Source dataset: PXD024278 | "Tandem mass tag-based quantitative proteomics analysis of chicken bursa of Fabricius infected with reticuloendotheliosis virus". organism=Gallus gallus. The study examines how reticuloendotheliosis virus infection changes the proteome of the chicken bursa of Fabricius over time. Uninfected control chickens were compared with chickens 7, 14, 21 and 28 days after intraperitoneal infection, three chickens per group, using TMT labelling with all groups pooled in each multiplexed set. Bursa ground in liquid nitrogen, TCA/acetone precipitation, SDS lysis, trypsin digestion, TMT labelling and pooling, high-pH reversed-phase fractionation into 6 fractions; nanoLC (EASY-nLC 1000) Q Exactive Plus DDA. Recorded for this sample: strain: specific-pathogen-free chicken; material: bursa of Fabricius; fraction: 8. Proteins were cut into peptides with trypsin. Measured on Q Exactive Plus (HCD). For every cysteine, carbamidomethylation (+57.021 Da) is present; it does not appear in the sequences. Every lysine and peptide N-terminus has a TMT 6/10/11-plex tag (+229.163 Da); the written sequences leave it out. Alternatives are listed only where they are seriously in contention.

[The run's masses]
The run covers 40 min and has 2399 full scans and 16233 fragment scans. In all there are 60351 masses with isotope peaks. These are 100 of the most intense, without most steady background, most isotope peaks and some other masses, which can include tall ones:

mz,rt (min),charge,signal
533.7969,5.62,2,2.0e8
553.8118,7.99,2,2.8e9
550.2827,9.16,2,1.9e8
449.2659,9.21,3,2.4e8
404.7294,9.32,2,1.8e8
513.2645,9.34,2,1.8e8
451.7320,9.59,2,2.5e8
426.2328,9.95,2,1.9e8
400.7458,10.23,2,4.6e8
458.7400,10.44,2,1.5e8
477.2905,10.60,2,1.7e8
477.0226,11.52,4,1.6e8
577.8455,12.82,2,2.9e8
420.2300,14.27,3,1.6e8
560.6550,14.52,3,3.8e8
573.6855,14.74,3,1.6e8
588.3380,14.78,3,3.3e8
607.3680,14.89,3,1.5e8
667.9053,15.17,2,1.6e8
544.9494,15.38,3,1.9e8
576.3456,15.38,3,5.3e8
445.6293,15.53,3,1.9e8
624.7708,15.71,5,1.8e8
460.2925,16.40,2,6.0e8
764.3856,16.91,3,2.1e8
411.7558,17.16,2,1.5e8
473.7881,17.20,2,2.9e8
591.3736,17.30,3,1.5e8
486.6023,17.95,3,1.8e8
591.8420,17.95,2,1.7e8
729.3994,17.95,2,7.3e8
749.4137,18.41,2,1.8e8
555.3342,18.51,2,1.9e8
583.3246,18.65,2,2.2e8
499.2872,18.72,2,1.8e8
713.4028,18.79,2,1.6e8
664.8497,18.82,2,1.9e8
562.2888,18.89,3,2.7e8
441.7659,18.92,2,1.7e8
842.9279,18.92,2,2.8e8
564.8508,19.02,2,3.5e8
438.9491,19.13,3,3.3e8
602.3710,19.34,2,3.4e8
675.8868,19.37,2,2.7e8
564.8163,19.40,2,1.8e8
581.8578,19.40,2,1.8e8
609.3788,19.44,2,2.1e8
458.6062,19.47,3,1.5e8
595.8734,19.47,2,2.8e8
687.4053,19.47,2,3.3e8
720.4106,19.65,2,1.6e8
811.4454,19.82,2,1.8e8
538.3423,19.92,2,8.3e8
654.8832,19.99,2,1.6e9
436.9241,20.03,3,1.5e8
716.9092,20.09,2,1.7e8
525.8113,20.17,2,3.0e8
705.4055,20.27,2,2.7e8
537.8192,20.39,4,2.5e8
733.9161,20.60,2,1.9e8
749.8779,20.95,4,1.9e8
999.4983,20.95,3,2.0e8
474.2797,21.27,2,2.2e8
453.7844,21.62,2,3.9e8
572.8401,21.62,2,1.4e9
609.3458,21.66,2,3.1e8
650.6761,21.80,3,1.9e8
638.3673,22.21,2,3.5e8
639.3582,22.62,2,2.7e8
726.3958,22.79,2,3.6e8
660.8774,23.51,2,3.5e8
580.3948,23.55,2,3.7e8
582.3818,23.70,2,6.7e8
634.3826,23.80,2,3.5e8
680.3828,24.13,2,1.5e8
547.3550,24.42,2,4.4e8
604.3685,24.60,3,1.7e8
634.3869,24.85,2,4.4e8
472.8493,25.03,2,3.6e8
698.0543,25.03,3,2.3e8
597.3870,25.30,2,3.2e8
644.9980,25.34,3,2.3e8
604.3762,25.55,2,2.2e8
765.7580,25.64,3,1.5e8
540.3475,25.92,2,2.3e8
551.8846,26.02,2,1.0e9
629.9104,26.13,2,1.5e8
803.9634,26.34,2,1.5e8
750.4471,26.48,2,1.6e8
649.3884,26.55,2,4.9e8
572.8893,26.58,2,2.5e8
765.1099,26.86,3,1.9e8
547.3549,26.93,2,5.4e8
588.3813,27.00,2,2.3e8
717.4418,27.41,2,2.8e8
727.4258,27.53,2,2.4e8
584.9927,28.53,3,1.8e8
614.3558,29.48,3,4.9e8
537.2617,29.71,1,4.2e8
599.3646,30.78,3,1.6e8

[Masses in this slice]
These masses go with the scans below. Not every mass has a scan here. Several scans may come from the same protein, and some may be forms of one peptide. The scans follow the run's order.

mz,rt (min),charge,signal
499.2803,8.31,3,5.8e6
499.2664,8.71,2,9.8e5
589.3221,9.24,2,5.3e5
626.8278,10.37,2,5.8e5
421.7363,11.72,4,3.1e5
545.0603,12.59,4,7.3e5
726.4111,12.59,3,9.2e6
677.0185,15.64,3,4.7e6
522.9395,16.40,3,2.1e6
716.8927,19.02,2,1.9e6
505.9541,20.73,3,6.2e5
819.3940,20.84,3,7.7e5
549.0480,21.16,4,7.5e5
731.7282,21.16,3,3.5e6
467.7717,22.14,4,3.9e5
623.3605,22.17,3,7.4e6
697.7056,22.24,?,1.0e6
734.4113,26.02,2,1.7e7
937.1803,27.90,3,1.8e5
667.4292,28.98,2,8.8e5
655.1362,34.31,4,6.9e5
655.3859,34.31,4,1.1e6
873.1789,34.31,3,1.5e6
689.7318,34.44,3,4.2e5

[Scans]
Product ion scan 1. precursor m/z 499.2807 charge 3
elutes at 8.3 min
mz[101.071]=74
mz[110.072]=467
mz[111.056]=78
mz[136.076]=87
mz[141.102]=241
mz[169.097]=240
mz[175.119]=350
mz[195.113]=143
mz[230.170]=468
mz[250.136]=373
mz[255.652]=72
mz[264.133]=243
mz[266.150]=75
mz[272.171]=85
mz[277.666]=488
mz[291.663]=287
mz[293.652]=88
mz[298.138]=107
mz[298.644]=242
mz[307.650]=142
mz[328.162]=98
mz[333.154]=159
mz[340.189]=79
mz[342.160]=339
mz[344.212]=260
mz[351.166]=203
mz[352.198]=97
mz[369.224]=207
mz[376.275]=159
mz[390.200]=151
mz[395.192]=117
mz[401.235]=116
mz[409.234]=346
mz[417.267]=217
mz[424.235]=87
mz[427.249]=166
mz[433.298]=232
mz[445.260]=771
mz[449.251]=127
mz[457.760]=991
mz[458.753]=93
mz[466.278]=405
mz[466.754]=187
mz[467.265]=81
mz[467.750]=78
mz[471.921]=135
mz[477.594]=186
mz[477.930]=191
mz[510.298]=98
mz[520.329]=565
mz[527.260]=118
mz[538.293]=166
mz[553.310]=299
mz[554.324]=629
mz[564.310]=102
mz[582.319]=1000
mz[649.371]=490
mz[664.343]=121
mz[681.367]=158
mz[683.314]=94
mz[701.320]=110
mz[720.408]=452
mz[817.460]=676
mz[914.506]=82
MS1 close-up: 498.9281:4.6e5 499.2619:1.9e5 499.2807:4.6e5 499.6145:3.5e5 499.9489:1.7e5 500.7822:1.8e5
Interpreted peaks:
ion	m/z
y1	376.275
y2	433.298
y3	520.329
y4	649.371
y5	720.408
y6	817.460
y6++	409.234
y7	914.506
y7++	457.760
b1	344.212
b2	445.260
b3	582.319
b3++	291.663
b4++	340.189
b6++	424.235
y5-NH3++	352.198
y7-NH3++	449.251
b2-H2O	427.249
b3-H2O	564.310
a2	417.267
a3	554.324
internal PA-CO	141.102
internal PA	169.097
internal PP	195.113
internal PPA	266.150
internal PAE	298.138
internal PPAE	395.192
immonium H	110.072
intact tag	230.170
Best hit: NTHPPAESGK, 0.99
Source protein: protein-serine/threonine phosphatase (PPM1G, A0A8V0Y864)

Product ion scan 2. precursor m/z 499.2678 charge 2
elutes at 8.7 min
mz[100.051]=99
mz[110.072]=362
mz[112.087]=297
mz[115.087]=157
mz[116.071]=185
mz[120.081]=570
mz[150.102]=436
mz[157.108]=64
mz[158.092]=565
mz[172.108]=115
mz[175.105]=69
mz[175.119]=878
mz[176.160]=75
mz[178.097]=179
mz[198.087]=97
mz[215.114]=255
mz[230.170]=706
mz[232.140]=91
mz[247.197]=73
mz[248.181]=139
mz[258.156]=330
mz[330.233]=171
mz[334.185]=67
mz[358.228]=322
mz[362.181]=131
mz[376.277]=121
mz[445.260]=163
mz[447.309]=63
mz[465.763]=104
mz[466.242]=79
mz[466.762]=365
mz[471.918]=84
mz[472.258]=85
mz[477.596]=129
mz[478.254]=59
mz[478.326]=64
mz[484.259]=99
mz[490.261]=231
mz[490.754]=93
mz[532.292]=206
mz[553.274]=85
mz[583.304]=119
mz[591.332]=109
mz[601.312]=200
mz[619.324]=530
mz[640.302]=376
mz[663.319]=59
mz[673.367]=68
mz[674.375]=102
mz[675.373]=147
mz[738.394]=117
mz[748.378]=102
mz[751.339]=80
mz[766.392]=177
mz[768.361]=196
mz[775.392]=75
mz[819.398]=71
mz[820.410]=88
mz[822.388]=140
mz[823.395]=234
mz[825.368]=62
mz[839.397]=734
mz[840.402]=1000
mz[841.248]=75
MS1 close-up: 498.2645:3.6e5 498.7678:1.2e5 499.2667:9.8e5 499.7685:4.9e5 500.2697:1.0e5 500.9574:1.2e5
Interpreted peaks:
ion	m/z
y1	175.119
y2	232.140
y4	466.242
y5	553.274
y6	640.302
b1	358.228
b2	445.260
b3	532.292
b4	619.324
b5	766.392
y1-H2O	157.108
y1-NH3	158.092
y2-NH3	215.114
y3-NH3	362.181
b4-H2O	601.312
b5-H2O	748.378
a1	330.233
a4	591.332
a5	738.394
p-H2O++	490.261
p-NH3++	490.754
immonium R-NH3	112.087
immonium F	120.081
intact tag	230.170
Best hit: QSSSFGR, 0.90
Source protein: UV radiation resistance associated (UVRAG, A0A8V0XCE4)

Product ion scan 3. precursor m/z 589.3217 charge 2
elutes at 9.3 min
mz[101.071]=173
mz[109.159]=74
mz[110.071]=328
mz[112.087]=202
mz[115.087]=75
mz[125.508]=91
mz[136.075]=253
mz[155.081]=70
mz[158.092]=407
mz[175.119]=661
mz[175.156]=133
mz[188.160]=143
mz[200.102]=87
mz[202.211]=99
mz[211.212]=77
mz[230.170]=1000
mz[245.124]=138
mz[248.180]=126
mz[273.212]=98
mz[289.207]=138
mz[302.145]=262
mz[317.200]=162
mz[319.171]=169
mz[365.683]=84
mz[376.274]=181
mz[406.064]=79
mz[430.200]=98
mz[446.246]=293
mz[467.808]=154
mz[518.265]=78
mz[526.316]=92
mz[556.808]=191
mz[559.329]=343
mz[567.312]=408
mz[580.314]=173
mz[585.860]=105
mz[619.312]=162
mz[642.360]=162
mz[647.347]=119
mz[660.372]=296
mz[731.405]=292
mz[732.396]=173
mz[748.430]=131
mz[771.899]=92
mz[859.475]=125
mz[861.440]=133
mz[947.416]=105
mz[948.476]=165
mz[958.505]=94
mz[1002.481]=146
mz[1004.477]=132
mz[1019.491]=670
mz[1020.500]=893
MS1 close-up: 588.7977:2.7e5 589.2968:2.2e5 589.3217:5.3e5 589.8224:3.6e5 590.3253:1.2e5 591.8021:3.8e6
Interpreted peaks:
ion	m/z
y1	175.119
y3	319.171
y5	518.265
y6	619.312
y7	732.396
y8	861.440
b1	317.200
b2	446.246
b3	559.329
b4	660.372
b5	731.405
b6	859.475
y1-NH3	158.092
y2-NH3	245.124
y3-NH3	302.145
y4-NH3	430.200
b4-H2O	642.360
a1	289.207
p-H2O++	580.314
immonium Q	101.071
immonium R-NH3	112.087
intact tag	230.170
Best hit: SEITAQGSR, 0.99
Source protein: Ataxin 1 like (ATXN1L, R4GIP3)

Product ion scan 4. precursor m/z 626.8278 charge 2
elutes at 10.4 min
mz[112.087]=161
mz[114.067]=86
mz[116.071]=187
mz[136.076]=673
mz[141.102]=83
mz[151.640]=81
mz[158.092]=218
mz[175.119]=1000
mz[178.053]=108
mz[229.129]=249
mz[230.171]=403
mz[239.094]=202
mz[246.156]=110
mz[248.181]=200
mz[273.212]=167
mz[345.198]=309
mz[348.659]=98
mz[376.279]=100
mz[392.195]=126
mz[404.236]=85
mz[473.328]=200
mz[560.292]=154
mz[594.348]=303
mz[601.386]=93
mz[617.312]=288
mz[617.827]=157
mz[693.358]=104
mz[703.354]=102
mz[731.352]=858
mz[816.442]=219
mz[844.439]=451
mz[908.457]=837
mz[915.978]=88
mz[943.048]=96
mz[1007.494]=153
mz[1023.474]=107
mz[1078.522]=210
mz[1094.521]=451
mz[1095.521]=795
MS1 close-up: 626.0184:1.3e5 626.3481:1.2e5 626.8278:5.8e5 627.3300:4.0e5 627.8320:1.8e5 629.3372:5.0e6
Interpreted peaks:
ion	m/z
y1	175.119
y2	246.156
y6	693.358
y8	908.457
b1	345.198
b3	560.292
b4	617.312
b5	731.352
b6	844.439
b7	1007.494
b8	1078.522
y1-NH3	158.092
y2-NH3	229.129
y3-NH3	392.195
a2	404.236
a5	703.354
a6	816.442
p-H2O++	617.827
immonium R-NH3	112.087
immonium Y	136.076
intact tag	230.171
Best hit: DSQGNIYAR, 0.99
Source protein: N-acyl-aliphatic-L-amino acid amidohydrolase (ACY1, A0A8V1AGV2)

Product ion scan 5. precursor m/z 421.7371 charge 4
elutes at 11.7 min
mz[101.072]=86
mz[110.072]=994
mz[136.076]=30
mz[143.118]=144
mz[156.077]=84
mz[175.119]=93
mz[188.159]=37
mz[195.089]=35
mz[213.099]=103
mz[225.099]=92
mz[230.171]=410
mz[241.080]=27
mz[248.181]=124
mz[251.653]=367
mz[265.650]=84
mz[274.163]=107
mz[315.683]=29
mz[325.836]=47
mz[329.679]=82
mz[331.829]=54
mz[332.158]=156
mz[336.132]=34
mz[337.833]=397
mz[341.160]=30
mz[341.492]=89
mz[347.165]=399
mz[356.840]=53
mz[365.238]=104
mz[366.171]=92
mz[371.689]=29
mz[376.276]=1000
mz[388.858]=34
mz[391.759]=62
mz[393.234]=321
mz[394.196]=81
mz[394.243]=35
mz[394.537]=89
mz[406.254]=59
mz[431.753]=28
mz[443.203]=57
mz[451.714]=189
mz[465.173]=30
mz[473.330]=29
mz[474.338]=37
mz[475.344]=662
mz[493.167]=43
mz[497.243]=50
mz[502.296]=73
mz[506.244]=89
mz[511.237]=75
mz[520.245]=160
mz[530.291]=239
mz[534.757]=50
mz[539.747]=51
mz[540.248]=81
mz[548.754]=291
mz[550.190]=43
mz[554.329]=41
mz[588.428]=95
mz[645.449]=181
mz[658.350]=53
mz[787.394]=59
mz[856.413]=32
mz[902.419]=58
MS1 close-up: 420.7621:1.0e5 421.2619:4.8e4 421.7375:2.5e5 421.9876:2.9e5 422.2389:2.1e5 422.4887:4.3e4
Interpreted peaks:
ion	m/z
y1	376.276
y2	475.344
y3	588.428
y4	645.449
y5++	391.759
b1	393.234
b2	530.291
b2++	265.650
b3	658.350
b3++	329.679
b4	787.394
b5	902.419
b5++	451.714
b6++	520.245
b6+++	347.165
b7++	548.754
b7+++	366.171
b5-NH3++	443.203
b6-H2O++	511.237
b7-H2O++	539.747
a1	365.238
a2	502.296
internal HG	195.089
immonium Q	101.072
immonium H	110.072
immonium Y	136.076
intact tag	230.171
Best hit: YHQEN[Deamidated]HGLVK, 0.99
Source protein: Laminin subunit alpha 3 (LAMA3, A0A8V0XIV7)

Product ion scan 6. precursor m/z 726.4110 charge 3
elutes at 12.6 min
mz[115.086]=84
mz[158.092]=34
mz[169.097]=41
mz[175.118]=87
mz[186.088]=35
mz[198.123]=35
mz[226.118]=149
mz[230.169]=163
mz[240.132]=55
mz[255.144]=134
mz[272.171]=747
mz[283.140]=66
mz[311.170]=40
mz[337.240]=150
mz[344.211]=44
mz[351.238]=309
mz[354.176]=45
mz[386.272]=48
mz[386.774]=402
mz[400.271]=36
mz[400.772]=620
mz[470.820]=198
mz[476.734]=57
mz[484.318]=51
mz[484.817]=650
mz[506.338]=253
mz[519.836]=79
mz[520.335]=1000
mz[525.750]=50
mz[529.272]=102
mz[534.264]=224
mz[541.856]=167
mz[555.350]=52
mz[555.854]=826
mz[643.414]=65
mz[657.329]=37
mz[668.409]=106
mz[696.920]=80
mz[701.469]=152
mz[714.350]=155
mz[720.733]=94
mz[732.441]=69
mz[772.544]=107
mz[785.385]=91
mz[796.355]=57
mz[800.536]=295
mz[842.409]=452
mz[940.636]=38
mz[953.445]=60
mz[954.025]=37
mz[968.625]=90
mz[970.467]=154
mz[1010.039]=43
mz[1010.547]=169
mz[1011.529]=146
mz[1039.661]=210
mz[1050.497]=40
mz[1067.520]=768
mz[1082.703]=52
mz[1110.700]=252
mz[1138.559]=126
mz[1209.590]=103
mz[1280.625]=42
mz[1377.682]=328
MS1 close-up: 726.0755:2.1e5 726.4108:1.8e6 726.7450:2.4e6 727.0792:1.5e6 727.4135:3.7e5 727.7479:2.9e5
Interpreted peaks:
ion	m/z
y1	175.118
y2	272.171
y5	529.272
y6	657.329
y7	714.350
y8	785.385
y9	842.409
y10	970.467
y11	1067.520
y11++	534.264
y12	1138.559
y13	1209.590
y14	1280.625
y15	1377.682
b1	344.211
b2	701.469
b2++	351.238
b3	800.536
b3++	400.772
b5	968.625
b5++	484.817
b6	1039.661
b6++	520.335
b7	1110.700
b7++	555.854
b9++	668.409
b10++	696.920
b11++	732.441
y1-NH3	158.092
y2-NH3	255.144
y10-NH3	953.445
y10-H2O++	476.734
y11-NH3	1050.497
y11-NH3++	525.750
a3	772.544
a5	940.636
a7	1082.703
p-NH3+++	720.733
internal PA	169.097
internal QG	186.088
internal PQ-CO	198.123
internal PQ	226.118
internal PAA	240.132
internal PQG	283.140
internal PAAA	311.170
internal APQG	354.176
intact tag	230.169
Best hit: NKVPAAAPQGAGQGAEPR, 0.99
Source protein: GDT1 family protein (TMEM165, A0A8V0YS23)

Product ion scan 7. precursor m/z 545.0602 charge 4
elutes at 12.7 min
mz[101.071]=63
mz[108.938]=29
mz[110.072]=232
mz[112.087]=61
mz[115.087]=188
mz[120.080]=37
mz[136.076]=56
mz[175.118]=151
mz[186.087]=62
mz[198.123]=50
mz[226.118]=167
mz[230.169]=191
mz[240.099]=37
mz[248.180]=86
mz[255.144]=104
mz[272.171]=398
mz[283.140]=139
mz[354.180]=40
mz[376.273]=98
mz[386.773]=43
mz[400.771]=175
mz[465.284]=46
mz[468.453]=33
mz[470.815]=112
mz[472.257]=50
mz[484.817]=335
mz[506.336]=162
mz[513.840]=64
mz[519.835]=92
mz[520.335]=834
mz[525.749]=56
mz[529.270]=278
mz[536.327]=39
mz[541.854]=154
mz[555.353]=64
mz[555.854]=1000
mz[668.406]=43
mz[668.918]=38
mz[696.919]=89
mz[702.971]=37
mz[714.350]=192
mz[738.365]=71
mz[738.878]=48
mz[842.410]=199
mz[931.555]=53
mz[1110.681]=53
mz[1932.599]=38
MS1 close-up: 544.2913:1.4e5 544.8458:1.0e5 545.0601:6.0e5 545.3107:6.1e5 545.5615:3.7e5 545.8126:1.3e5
Same neutral mass as scan 6, at another charge and at about the same time. Shared peaks include that scan's b7++, b9++, b10++, y1, y2, y5, y7 and y9.
Interpreted peaks:
ion	m/z
y1	175.118
y2	272.171
y5	529.270
y7	714.350
y9	842.410
y16++	738.878
b3++	400.771
b5++	484.817
b6++	520.335
b7++	555.854
b9++	668.406
b10++	696.919
y2-NH3	255.144
y11-NH3++	525.749
internal QG	186.087
internal PQ-CO	198.123
internal PQ	226.118
internal PQG	283.140
immonium Q	101.071
immonium R-NH3	112.087
intact tag	230.169
Best hit: NKVPAAAPQGAGQGAEPR, 0.99
Source protein: GDT1 family protein (TMEM165, A0A8V0YS23)

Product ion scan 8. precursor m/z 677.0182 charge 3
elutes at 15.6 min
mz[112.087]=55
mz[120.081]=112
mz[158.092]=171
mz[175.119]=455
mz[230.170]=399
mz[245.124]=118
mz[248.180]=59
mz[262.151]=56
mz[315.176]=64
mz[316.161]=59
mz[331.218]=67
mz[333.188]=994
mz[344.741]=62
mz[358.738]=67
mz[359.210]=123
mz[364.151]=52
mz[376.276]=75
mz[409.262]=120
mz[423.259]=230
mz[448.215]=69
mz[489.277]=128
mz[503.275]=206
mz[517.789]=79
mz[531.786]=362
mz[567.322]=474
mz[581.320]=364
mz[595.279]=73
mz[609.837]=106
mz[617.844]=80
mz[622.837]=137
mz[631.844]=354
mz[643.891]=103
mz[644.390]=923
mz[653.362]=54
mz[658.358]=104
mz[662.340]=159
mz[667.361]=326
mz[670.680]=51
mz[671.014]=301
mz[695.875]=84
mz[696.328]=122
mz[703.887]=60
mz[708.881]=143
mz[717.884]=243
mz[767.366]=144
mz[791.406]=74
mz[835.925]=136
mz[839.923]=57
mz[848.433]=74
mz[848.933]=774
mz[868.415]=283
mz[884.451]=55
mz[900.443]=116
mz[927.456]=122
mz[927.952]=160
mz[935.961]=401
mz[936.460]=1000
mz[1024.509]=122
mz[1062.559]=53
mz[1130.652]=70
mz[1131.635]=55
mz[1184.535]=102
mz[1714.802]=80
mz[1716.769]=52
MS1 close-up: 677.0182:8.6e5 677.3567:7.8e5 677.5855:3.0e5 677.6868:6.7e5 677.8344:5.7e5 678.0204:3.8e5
Interpreted peaks:
ion	m/z
y1	175.119
y2	262.151
y3	333.188
y4	448.215
y5	595.279
y6	696.328
y7	767.366
y8	868.415
y10	1024.509
y11	1184.535
y13++	835.925
b1	359.210
b2++	358.738
b3++	423.259
b4++	503.275
b5	1062.559
b5++	531.786
b6++	581.320
b7++	631.844
b8++	667.361
b9++	717.884
b11++	848.933
b12++	884.451
y1-NH3	158.092
y2-NH3	245.124
y3-H2O	315.176
y3-NH3	316.161
b7-H2O++	622.837
b8-H2O++	658.358
b9-H2O++	708.881
b11-H2O++	839.923
a1	331.218
p-H2O+++	671.014
internal TFD	364.151
immonium R-NH3	112.087
immonium F	120.081
intact tag	230.170
Best hit: EKECGVTATFDASR, 0.99
Source protein: Protein numb homolog (NUMB, A0A8V0ZGI6)

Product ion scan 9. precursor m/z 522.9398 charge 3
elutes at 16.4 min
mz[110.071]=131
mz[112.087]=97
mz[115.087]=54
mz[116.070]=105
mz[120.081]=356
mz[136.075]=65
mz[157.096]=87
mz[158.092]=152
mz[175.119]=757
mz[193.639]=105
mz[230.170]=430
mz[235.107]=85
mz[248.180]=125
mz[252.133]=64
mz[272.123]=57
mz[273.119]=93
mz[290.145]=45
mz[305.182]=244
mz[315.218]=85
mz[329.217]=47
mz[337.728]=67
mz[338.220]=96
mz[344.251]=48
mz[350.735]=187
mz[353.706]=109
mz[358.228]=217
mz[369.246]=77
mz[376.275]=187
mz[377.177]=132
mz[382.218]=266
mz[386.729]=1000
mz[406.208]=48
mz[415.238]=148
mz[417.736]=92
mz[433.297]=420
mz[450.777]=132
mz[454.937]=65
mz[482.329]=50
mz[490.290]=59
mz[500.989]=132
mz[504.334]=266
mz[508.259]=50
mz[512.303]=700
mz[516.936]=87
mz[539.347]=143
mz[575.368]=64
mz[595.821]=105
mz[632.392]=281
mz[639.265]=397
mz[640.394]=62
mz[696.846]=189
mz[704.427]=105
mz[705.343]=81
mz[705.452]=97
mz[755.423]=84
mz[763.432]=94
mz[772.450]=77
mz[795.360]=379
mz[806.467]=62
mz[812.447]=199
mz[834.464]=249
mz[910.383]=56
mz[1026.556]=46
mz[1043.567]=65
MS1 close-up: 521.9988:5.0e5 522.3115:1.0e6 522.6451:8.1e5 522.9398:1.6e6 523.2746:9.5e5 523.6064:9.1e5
Interpreted peaks:
ion	m/z
y1	175.119
y2	290.145
y3	377.177
y5	639.265
y7	795.360
y8	910.383
b1++	193.639
b4++	329.217
b5	772.450
b5++	386.729
b6++	415.238
b8	1043.567
b9++	595.821
b11++	696.846
y1-NH3	158.092
y2-NH3	273.119
b2-NH3	482.329
b3-NH3	539.347
b4-NH3	640.394
b5-NH3	755.423
b6-NH3	812.447
p-H2O+++	516.936
internal GV	157.096
internal FS	235.107
internal DGV	272.123
immonium R-NH3	112.087
immonium F	120.081
intact tag	230.170
Best hit: RLGTDGVDFSDR, 0.99
Source protein: Dynactin subunit 2 (DCTN2, Q9PTG6)

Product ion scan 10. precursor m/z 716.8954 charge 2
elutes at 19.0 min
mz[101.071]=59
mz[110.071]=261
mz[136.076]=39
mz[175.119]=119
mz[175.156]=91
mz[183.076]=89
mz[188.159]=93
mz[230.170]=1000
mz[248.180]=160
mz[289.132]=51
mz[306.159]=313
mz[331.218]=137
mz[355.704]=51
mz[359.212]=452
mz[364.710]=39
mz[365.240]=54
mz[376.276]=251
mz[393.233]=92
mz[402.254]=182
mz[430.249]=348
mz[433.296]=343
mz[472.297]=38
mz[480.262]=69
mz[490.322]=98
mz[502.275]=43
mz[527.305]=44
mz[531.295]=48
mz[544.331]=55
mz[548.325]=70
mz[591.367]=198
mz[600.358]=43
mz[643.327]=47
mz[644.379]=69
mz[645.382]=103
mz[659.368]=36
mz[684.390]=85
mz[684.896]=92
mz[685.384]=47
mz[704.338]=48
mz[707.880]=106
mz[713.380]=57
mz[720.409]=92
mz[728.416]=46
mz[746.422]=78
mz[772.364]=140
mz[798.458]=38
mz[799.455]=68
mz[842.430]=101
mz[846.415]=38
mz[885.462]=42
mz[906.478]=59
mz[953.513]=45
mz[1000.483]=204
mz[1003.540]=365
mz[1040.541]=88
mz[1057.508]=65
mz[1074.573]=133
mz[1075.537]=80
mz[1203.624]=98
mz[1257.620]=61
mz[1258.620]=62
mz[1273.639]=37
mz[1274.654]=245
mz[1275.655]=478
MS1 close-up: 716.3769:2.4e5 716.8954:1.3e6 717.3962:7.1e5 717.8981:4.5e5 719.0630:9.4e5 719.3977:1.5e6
Interpreted peaks:
ion	m/z
y1	376.276
y2	490.322
y3	591.367
y4	720.409
y5	906.478
y6	1003.540
y6++	502.275
y7	1074.573
b1	359.212
b2	430.249
b3	527.305
b4	713.380
b5	842.430
b7	1057.508
a1	331.218
a2	402.254
a4	685.384
p-H2O++	707.880
intact tag	230.170
Best hit: EAPWETNK, 0.99
Source protein: Multidrug resistance-associated protein 4 (ABCC4, A0A165EAY6)

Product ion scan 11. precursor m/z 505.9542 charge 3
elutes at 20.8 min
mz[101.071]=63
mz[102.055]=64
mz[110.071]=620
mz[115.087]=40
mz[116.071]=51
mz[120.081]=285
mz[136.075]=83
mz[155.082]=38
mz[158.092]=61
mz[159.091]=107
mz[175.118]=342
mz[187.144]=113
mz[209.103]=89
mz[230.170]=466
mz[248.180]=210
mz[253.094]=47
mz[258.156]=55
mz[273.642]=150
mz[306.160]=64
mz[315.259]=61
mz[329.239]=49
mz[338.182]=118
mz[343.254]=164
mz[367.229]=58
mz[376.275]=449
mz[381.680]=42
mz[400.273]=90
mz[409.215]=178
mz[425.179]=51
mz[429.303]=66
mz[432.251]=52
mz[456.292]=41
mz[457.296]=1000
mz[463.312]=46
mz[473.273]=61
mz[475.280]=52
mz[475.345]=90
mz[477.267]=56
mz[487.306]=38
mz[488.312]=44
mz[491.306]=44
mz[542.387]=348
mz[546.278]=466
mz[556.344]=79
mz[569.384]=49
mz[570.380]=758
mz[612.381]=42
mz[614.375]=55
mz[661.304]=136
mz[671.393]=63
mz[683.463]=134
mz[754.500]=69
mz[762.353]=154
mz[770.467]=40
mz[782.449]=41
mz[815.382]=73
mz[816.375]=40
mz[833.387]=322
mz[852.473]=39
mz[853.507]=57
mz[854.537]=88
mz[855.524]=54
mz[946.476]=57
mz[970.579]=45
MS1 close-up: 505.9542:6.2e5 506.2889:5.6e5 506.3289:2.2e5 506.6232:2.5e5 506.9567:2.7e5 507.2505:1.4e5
Interpreted peaks:
ion	m/z
y1	175.118
y2	338.182
y3	409.215
y4	546.278
y4++	273.642
y5	661.304
y6	762.353
y6++	381.680
y7	833.387
y8	946.476
b1	343.254
b2	457.296
b3	570.380
b4	683.463
b5	754.500
b7	970.579
y1-NH3	158.092
y7-H2O	815.382
a1	315.259
a2	429.303
a3	542.387
internal HA	209.103
internal DH	253.094
internal ATDH	425.179
immonium H	110.071
immonium Y	136.075
intact tag	230.170
Best hit: LNIIATDHAYR, 0.99
Source protein: Collagen alpha-1(VI) chain (COL6A1, P20785)

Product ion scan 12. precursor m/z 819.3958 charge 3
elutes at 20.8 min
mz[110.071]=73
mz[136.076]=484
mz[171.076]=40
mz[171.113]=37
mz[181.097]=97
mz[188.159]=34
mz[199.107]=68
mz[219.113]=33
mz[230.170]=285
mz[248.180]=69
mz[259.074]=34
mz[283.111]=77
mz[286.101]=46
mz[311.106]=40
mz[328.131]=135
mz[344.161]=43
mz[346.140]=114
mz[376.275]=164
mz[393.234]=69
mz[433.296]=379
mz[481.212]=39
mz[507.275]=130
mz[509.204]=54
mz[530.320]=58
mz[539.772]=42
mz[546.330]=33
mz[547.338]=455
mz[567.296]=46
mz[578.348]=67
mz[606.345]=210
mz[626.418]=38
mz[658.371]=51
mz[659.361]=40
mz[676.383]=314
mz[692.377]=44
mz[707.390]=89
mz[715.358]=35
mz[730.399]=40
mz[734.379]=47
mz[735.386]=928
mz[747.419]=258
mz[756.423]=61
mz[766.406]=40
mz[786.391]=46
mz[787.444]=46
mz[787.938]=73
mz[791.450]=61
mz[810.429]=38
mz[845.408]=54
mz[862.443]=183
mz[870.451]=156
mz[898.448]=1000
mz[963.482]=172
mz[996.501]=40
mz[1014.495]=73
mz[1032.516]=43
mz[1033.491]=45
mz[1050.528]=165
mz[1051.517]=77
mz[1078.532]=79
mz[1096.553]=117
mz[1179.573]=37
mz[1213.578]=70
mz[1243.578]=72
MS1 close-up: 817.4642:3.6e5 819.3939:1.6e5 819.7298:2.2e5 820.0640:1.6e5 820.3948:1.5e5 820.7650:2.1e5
Interpreted peaks:
ion	m/z
y1	376.275
y2	433.296
y3	547.338
y4	676.383
y5	747.419
y6	862.443
y7	963.482
y8	1050.528
y9	1213.578
b1	393.234
b2	507.275
b3	606.345
b4	735.386
b5	898.448
b7	1096.553
b8	1243.578
y3-NH3	530.320
y4-H2O	658.371
y4-NH3	659.361
y5-NH3	730.399
y6-NH3	845.408
y8-H2O	1032.516
y8-NH3	1033.491
b7-H2O	1078.532
a3	578.348
a4	707.390
a5	870.451
internal PT-CO	171.113
internal PT-H2O	181.097
internal PT	199.107
internal M[Oxidation]Y-CO	283.111
internal M[Oxidation]Y	311.106
internal PTM[Oxidation]-H2O	328.131
internal PTM[Oxidation]	346.140
internal YPTM[Oxidation]	509.204
immonium Y	136.076
intact tag	230.170
Best hit: YNVEYPTM[Oxidation]YSTDAENGK, 0.99
Source protein: Glutathione S-transferase 3, mitochondrial (MGST3, A0A8V0Y9R9)

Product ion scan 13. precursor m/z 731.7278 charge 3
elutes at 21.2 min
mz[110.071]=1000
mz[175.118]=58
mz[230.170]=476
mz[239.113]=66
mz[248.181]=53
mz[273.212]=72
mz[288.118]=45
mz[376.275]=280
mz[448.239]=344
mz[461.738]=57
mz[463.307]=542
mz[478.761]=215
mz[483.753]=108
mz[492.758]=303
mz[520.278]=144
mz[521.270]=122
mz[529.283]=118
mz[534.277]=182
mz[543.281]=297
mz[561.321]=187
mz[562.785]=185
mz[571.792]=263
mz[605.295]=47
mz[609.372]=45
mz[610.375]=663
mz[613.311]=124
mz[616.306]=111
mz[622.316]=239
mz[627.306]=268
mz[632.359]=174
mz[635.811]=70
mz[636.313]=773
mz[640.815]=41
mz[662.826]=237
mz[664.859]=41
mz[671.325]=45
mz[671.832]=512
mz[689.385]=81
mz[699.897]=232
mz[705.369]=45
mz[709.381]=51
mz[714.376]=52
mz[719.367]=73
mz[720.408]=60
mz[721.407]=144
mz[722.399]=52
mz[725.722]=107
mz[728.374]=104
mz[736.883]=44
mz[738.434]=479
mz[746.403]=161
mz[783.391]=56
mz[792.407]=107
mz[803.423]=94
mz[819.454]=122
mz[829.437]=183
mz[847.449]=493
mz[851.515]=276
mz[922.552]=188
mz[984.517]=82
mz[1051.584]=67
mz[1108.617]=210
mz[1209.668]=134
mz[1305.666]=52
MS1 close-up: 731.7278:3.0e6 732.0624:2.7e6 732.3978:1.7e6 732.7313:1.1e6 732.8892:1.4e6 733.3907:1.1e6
Interpreted peaks:
ion	m/z
y1	376.275
y2	463.307
y3	610.375
y4	738.434
y5	851.515
y6	922.552
y8	1108.617
y9	1209.668
b1	448.239
b2	561.321
b3	632.359
b4	689.385
b5	746.403
b6	847.449
b7	984.517
b7++	492.758
b8++	543.281
b9++	571.792
b10++	636.313
b11++	671.832
b12++	728.374
b13++	792.407
y4-NH3	721.407
y10-H2O++	664.859
b6-H2O	829.437
b7-H2O++	483.753
b8-H2O++	534.277
b9-H2O++	562.785
b10-H2O++	627.306
b11-H2O++	662.826
b12-H2O++	719.367
b13-H2O++	783.391
a6	819.454
p-H2O+++	725.722
internal TH	239.113
internal TGE	288.118
immonium H	110.071
intact tag	230.170
Best hit: W[Dioxidation]IAGGTHTGEALQFSK, 0.90
Source protein: Collagen alpha-1(VI) chain (COL6A1, P20785)

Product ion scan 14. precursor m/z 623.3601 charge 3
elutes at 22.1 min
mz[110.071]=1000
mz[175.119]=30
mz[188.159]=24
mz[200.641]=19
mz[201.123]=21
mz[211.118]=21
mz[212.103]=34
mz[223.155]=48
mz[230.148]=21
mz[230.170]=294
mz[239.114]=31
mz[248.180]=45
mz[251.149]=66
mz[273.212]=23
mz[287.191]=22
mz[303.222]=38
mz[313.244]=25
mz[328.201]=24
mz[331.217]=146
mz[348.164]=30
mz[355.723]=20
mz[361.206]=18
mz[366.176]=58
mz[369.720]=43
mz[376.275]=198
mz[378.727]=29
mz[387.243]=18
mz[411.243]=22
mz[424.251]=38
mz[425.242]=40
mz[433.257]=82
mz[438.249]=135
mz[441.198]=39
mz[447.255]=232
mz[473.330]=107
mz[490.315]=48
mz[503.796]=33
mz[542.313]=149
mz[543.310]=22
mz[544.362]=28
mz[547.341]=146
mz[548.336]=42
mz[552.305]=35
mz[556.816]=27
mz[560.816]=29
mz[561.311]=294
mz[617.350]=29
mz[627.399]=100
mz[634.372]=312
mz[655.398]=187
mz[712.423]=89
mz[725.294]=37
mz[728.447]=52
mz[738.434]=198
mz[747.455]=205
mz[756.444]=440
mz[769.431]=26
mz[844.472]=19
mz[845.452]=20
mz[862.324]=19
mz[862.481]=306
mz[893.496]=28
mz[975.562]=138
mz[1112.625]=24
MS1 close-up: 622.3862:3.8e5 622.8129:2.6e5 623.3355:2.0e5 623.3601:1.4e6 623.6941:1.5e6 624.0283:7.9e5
Interpreted peaks:
ion	m/z
y1	376.275
y2	490.315
y3	547.341
y4	634.372
y5	747.455
y6	862.481
y7	975.562
y8	1112.625
y8++	556.816
y12++	769.431
b1	331.217
b3	542.313
b4	655.398
b5	756.444
b6	893.496
b6++	447.255
b7++	503.796
b8++	561.311
y6-H2O	844.472
y6-NH3	845.452
b5-H2O	738.434
b6-H2O++	438.249
b8-H2O++	552.305
a1	303.222
a4	627.399
a5	728.447
p-H2O+++	617.350
internal LS	201.123
internal TH-CO	211.118
internal PN	212.103
internal HL-CO	223.155
internal TH	239.114
internal HL	251.149
internal HLN[Deamidated]	366.176
immonium H	110.071
intact tag	230.170
Best hit: TPNLTHLN[Deamidated]LSGNK, 0.99
Source protein: Acidic leucine-rich nuclear phosphoprotein 32 family member B (ANP32B, Q5ZMN0)

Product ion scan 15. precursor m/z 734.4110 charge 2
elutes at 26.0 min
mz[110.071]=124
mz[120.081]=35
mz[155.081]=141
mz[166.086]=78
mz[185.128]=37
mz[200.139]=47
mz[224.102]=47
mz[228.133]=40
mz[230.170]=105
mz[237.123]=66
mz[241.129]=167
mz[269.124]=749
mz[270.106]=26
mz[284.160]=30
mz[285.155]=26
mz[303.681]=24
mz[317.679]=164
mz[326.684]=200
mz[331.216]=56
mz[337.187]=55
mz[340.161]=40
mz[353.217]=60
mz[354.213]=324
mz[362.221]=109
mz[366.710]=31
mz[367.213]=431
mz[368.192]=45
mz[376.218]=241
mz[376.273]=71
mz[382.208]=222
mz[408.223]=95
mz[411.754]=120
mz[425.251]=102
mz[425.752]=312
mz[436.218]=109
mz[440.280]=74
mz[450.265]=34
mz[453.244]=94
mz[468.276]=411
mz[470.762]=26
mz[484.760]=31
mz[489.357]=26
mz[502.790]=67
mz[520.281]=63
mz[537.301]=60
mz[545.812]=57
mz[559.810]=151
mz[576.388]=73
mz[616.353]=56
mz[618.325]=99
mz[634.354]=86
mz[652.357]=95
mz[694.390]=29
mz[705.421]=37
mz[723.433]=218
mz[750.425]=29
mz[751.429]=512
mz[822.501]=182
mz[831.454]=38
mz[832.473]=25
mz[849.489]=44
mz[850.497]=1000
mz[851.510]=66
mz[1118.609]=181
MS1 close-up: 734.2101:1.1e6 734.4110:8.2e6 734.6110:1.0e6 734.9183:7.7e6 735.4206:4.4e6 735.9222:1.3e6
Interpreted peaks:
ion	m/z
y1	166.086
y2	237.123
y6	618.325
b1	331.216
b2	468.276
b4	652.357
b5	751.429
b6	850.497
b6++	425.752
b8++	502.790
b9	1118.609
b9++	559.810
b10++	616.353
b2-H2O	450.265
b4-H2O	634.354
a2	440.280
a5	723.433
a6	822.501
internal PG	155.081
internal IA	185.128
internal NI-CO	200.139
internal NI	228.133
internal PGN	269.124
internal PSV	284.160
internal GNI	285.155
internal VVPG	353.217
internal VPGN	368.192
internal PGNI	382.208
internal PGNIA	453.244
internal PSVVPG	537.301
immonium H	110.071
immonium F	120.081
intact tag	230.170
Best hit: THPSVVPGNIAF, 0.99
Source protein: Vesicle-fusing ATPase (NSF, A0A8V1ACD8)

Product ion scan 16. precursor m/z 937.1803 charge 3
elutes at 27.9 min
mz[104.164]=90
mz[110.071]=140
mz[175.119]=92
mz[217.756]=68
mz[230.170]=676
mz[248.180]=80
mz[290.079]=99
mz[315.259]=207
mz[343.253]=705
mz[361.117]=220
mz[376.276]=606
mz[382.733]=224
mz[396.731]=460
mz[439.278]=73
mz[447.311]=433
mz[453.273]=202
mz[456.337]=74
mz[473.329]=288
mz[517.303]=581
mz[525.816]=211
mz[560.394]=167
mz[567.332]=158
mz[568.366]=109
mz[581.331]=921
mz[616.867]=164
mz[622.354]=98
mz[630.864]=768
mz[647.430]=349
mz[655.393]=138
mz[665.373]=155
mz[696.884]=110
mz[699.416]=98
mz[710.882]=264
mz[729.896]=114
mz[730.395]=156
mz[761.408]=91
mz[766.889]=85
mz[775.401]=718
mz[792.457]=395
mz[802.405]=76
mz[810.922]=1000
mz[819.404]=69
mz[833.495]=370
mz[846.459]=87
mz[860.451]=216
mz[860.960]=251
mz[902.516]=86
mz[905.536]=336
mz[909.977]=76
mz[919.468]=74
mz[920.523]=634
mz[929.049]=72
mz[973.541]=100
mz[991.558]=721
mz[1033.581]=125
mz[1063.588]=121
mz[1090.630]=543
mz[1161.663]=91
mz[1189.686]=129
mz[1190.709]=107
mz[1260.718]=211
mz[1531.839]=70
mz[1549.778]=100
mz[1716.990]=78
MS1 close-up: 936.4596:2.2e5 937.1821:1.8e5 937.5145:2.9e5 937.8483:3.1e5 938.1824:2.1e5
Interpreted peaks:
ion	m/z
y1	376.276
y2	447.311
y3	560.394
y4	647.430
y6	833.495
y7	920.523
y8	991.558
y9	1090.630
y10	1189.686
b1	343.253
b3	568.366
b4	655.393
b5	792.457
b5++	396.731
b6	905.536
b6++	453.273
b7	1033.581
b7++	517.303
b8	1161.663
b8++	581.331
b9	1260.718
b9++	630.864
b10++	710.882
b11	1549.778
b11++	775.401
b12++	810.922
b13++	860.451
b14++	909.977
y7-H2O	902.516
y8-H2O	973.541
b9-NH3++	622.354
b11-NH3++	766.889
b12-NH3++	802.405
a1	315.259
internal CE	290.079
internal CEA	361.117
immonium H	110.071
intact tag	230.170
Best hit: IPQSHIQQVCEAVVASGESLAK, 0.99
Source protein: Glutathione S-transferase LANCL1 (LANCL1, A0A8V0Y5A9)

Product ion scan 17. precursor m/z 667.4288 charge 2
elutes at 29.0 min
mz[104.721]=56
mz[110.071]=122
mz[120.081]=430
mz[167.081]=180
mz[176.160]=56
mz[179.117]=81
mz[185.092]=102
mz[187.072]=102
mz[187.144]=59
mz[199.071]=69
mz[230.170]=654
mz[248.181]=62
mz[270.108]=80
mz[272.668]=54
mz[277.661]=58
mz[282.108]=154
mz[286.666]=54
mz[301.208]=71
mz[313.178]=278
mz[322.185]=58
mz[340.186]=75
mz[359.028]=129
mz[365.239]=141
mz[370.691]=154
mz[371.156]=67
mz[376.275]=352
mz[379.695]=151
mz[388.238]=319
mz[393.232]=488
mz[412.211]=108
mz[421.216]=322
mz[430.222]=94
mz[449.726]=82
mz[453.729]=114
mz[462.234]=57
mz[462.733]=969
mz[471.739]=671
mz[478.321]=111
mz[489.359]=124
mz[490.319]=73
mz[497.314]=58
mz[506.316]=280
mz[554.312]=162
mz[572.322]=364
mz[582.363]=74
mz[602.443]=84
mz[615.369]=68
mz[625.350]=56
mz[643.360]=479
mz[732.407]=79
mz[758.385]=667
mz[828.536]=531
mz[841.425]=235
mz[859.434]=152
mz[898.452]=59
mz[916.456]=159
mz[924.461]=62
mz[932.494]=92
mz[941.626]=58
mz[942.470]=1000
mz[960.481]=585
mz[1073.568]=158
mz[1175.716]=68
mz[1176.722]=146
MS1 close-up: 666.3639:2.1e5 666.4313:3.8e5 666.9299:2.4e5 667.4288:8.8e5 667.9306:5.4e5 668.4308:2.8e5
Interpreted peaks:
ion	m/z
y1	376.275
y2	489.359
y3	602.443
y5	828.536
y6	941.626
b1	393.232
b2	506.316
b4	732.407
a1	365.239
a2	478.321
intact tag	230.170
Best hit: YLPEIIK, 0.95
Source protein: protein-serine/threonine phosphatase (PPM1G, A0A8V0Y864)

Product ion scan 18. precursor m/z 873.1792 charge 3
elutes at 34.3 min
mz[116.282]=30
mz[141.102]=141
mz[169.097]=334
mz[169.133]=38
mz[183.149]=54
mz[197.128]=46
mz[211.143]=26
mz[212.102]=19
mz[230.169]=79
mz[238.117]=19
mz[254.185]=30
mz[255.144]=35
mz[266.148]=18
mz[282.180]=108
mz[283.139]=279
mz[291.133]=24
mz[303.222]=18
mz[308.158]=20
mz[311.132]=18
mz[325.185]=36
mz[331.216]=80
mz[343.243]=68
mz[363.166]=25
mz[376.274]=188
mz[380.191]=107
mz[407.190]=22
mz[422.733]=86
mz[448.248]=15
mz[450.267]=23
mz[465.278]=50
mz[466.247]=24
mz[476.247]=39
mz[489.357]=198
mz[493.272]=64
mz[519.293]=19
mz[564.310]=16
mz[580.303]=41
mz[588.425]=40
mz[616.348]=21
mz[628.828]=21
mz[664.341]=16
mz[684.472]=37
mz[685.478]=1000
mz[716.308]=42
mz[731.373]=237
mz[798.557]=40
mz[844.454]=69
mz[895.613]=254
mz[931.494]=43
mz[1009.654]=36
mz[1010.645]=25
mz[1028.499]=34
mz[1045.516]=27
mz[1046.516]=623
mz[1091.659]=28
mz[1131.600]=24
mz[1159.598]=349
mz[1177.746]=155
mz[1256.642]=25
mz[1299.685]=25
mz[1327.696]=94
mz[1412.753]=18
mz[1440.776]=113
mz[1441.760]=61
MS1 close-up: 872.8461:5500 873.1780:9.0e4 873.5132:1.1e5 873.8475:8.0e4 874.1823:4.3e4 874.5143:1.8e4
Interpreted peaks:
ion	m/z
y1	376.274
y2	489.357
y3	588.425
y4	685.478
y4++	343.243
y5	798.557
y6	895.613
y7	1009.654
y9	1177.746
b1	331.216
b4	616.348
b5	731.373
b6	844.454
b7	931.494
b8	1046.516
b9	1159.598
b10	1256.642
b11	1327.696
b12	1440.776
b8-H2O	1028.499
a1	303.222
a9	1131.600
a11	1299.685
internal PA-CO	141.102
internal PA	169.097
internal PV-CO	169.133
internal IP-CO	183.149
internal PV	197.128
internal IP	211.143
internal NP	212.102
internal IPA	282.180
internal PAN	283.139
internal NPI	325.185
internal PANP	380.191
internal PALPA	450.267
internal PANPI	493.272
internal PALPAN	564.310
intact tag	230.169
Best hit: TPSTDLSDIPALPANPIPVIK, 0.99
Source protein: polynucleotide adenylyltransferase (O73841)

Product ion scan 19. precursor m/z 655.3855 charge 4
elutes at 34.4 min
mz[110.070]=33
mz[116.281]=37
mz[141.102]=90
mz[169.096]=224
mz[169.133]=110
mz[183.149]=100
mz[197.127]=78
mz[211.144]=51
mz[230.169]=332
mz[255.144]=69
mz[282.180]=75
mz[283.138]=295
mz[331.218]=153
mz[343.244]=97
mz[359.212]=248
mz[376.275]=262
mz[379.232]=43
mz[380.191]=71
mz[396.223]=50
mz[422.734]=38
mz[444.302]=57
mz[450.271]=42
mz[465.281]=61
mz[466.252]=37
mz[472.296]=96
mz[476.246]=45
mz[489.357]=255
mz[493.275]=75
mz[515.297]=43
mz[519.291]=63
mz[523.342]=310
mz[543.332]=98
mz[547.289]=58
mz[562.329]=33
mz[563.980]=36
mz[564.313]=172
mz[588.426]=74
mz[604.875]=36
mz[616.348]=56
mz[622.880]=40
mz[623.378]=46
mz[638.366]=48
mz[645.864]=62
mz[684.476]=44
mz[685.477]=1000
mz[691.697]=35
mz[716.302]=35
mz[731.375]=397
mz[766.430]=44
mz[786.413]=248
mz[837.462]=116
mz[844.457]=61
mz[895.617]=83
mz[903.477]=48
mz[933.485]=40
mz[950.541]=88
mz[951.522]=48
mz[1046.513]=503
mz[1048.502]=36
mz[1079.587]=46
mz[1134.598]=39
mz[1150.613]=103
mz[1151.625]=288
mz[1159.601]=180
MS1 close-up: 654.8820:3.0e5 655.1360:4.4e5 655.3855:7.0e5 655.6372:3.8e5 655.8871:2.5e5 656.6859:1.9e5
Interpreted peaks:
ion	m/z
y1	376.275
y2	489.357
y3	588.426
y4	685.477
y4++	343.244
y6	895.617
b1	331.218
b3	515.297
b4	616.348
b5	731.375
b6	844.457
b8	1046.513
b9	1159.601
internal PA-CO	141.102
internal PA	169.096
internal PV-CO	169.133
internal IP-CO	183.149
internal PV	197.127
internal IP	211.144
internal IPA	282.180
internal PAN	283.138
internal PALP	379.232
internal PANP	380.191
internal LPAN	396.223
internal PALPA	450.271
internal PANPI	493.275
internal PALPAN	564.313
intact tag	230.169
Best hit: TPSTDLSDIPALPANPIPVIK selected as M+1, 0.98
Source protein: polynucleotide adenylyltransferase (O73841)

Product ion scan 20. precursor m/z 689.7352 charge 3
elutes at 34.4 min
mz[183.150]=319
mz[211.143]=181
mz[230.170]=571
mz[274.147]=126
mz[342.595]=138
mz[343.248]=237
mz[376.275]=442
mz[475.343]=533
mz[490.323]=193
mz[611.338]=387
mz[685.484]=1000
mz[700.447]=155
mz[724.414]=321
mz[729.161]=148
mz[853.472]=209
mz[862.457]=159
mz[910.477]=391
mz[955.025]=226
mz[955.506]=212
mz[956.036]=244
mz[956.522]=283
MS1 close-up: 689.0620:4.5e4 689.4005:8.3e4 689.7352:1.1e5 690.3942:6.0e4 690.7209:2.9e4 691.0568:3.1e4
Interpreted peaks:
ion	m/z
y1	376.275
y2	475.343
y4	685.484
y4++	343.248
b3	611.338
b4	724.414
b5	853.472
b6	910.477
internal PI-CO	183.150
internal PI	211.143
intact tag	230.170
Best hit: SFFIEGISDGVPIVK selected as M+1, 0.99
Source protein: Neurobeachin-like protein 2 (NBEAL1, A0A8V0ZGM1)

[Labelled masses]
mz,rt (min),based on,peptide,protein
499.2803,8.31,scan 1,NTHPPAESGK,PPM1G
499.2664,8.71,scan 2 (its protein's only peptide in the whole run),QSSSFGR,UVRAG (rests on one peptide)
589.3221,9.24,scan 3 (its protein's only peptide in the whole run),SEITAQGSR,ATXN1L (rests on one peptide)
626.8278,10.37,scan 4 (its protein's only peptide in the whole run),DSQGNIYAR,ACY1 (rests on one peptide)
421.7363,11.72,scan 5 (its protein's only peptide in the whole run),YHQEN[Deamidated]HGLVK,LAMA3 (rests on one peptide)
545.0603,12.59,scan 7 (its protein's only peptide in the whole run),NKVPAAAPQGAGQGAEPR,TMEM165 (rests on one peptide)
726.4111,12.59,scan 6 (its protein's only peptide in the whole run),NKVPAAAPQGAGQGAEPR,TMEM165 (rests on one peptide)
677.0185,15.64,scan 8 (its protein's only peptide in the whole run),EKECGVTATFDASR,NUMB (rests on one peptide)
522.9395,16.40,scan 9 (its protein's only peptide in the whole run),RLGTDGVDFSDR,DCTN2 (rests on one peptide)
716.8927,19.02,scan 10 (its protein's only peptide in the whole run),EAPWETNK,ABCC4 (rests on one peptide)
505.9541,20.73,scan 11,LNIIATDHAYR,COL6A1
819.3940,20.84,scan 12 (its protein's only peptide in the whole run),YNVEYPTM[Oxidation]YSTDAENGK,MGST3 (rests on one peptide)
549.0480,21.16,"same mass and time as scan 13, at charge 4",W[Dioxidation]IAGGTHTGEALQFSK,COL6A1
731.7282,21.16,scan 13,W[Dioxidation]IAGGTHTGEALQFSK,COL6A1
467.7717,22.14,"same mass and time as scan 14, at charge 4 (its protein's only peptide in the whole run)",TPNLTHLN[Deamidated]LSGNK,ANP32B (rests on one peptide)
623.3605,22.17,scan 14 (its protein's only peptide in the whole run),TPNLTHLN[Deamidated]LSGNK,ANP32B (rests on one peptide)
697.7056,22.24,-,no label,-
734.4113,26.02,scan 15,THPSVVPGNIAF,NSF
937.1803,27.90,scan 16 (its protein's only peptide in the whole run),IPQSHIQQVCEAVVASGESLAK,LANCL1 (rests on one peptide)
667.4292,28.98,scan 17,YLPEIIK,PPM1G
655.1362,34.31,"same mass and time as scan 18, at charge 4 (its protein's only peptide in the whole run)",TPSTDLSDIPALPANPIPVIK,polynucleotide adenylyltransferase (O73841) (rests on one peptide)
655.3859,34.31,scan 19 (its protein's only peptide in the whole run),TPSTDLSDIPALPANPIPVIK selected as M+1,polynucleotide adenylyltransferase (O73841) (rests on one peptide)
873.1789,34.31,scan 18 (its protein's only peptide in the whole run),TPSTDLSDIPALPANPIPVIK,polynucleotide adenylyltransferase (O73841) (rests on one peptide)
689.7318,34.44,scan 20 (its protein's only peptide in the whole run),SFFIEGISDGVPIVK selected as M+1,NBEAL1 (rests on one peptide)

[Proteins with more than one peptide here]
- Scans 1 and 17: 2 peptides of protein-serine/threonine phosphatase (PPM1G, A0A8V0Y864). These scans cover residues 49-55 and 501-510 of its 536 residues.
- Scans 11 and 13: 2 peptides of Collagen alpha-1(VI) chain (COL6A1, P20785). These scans cover residues 200-210 and 694-709 of its 1019 residues.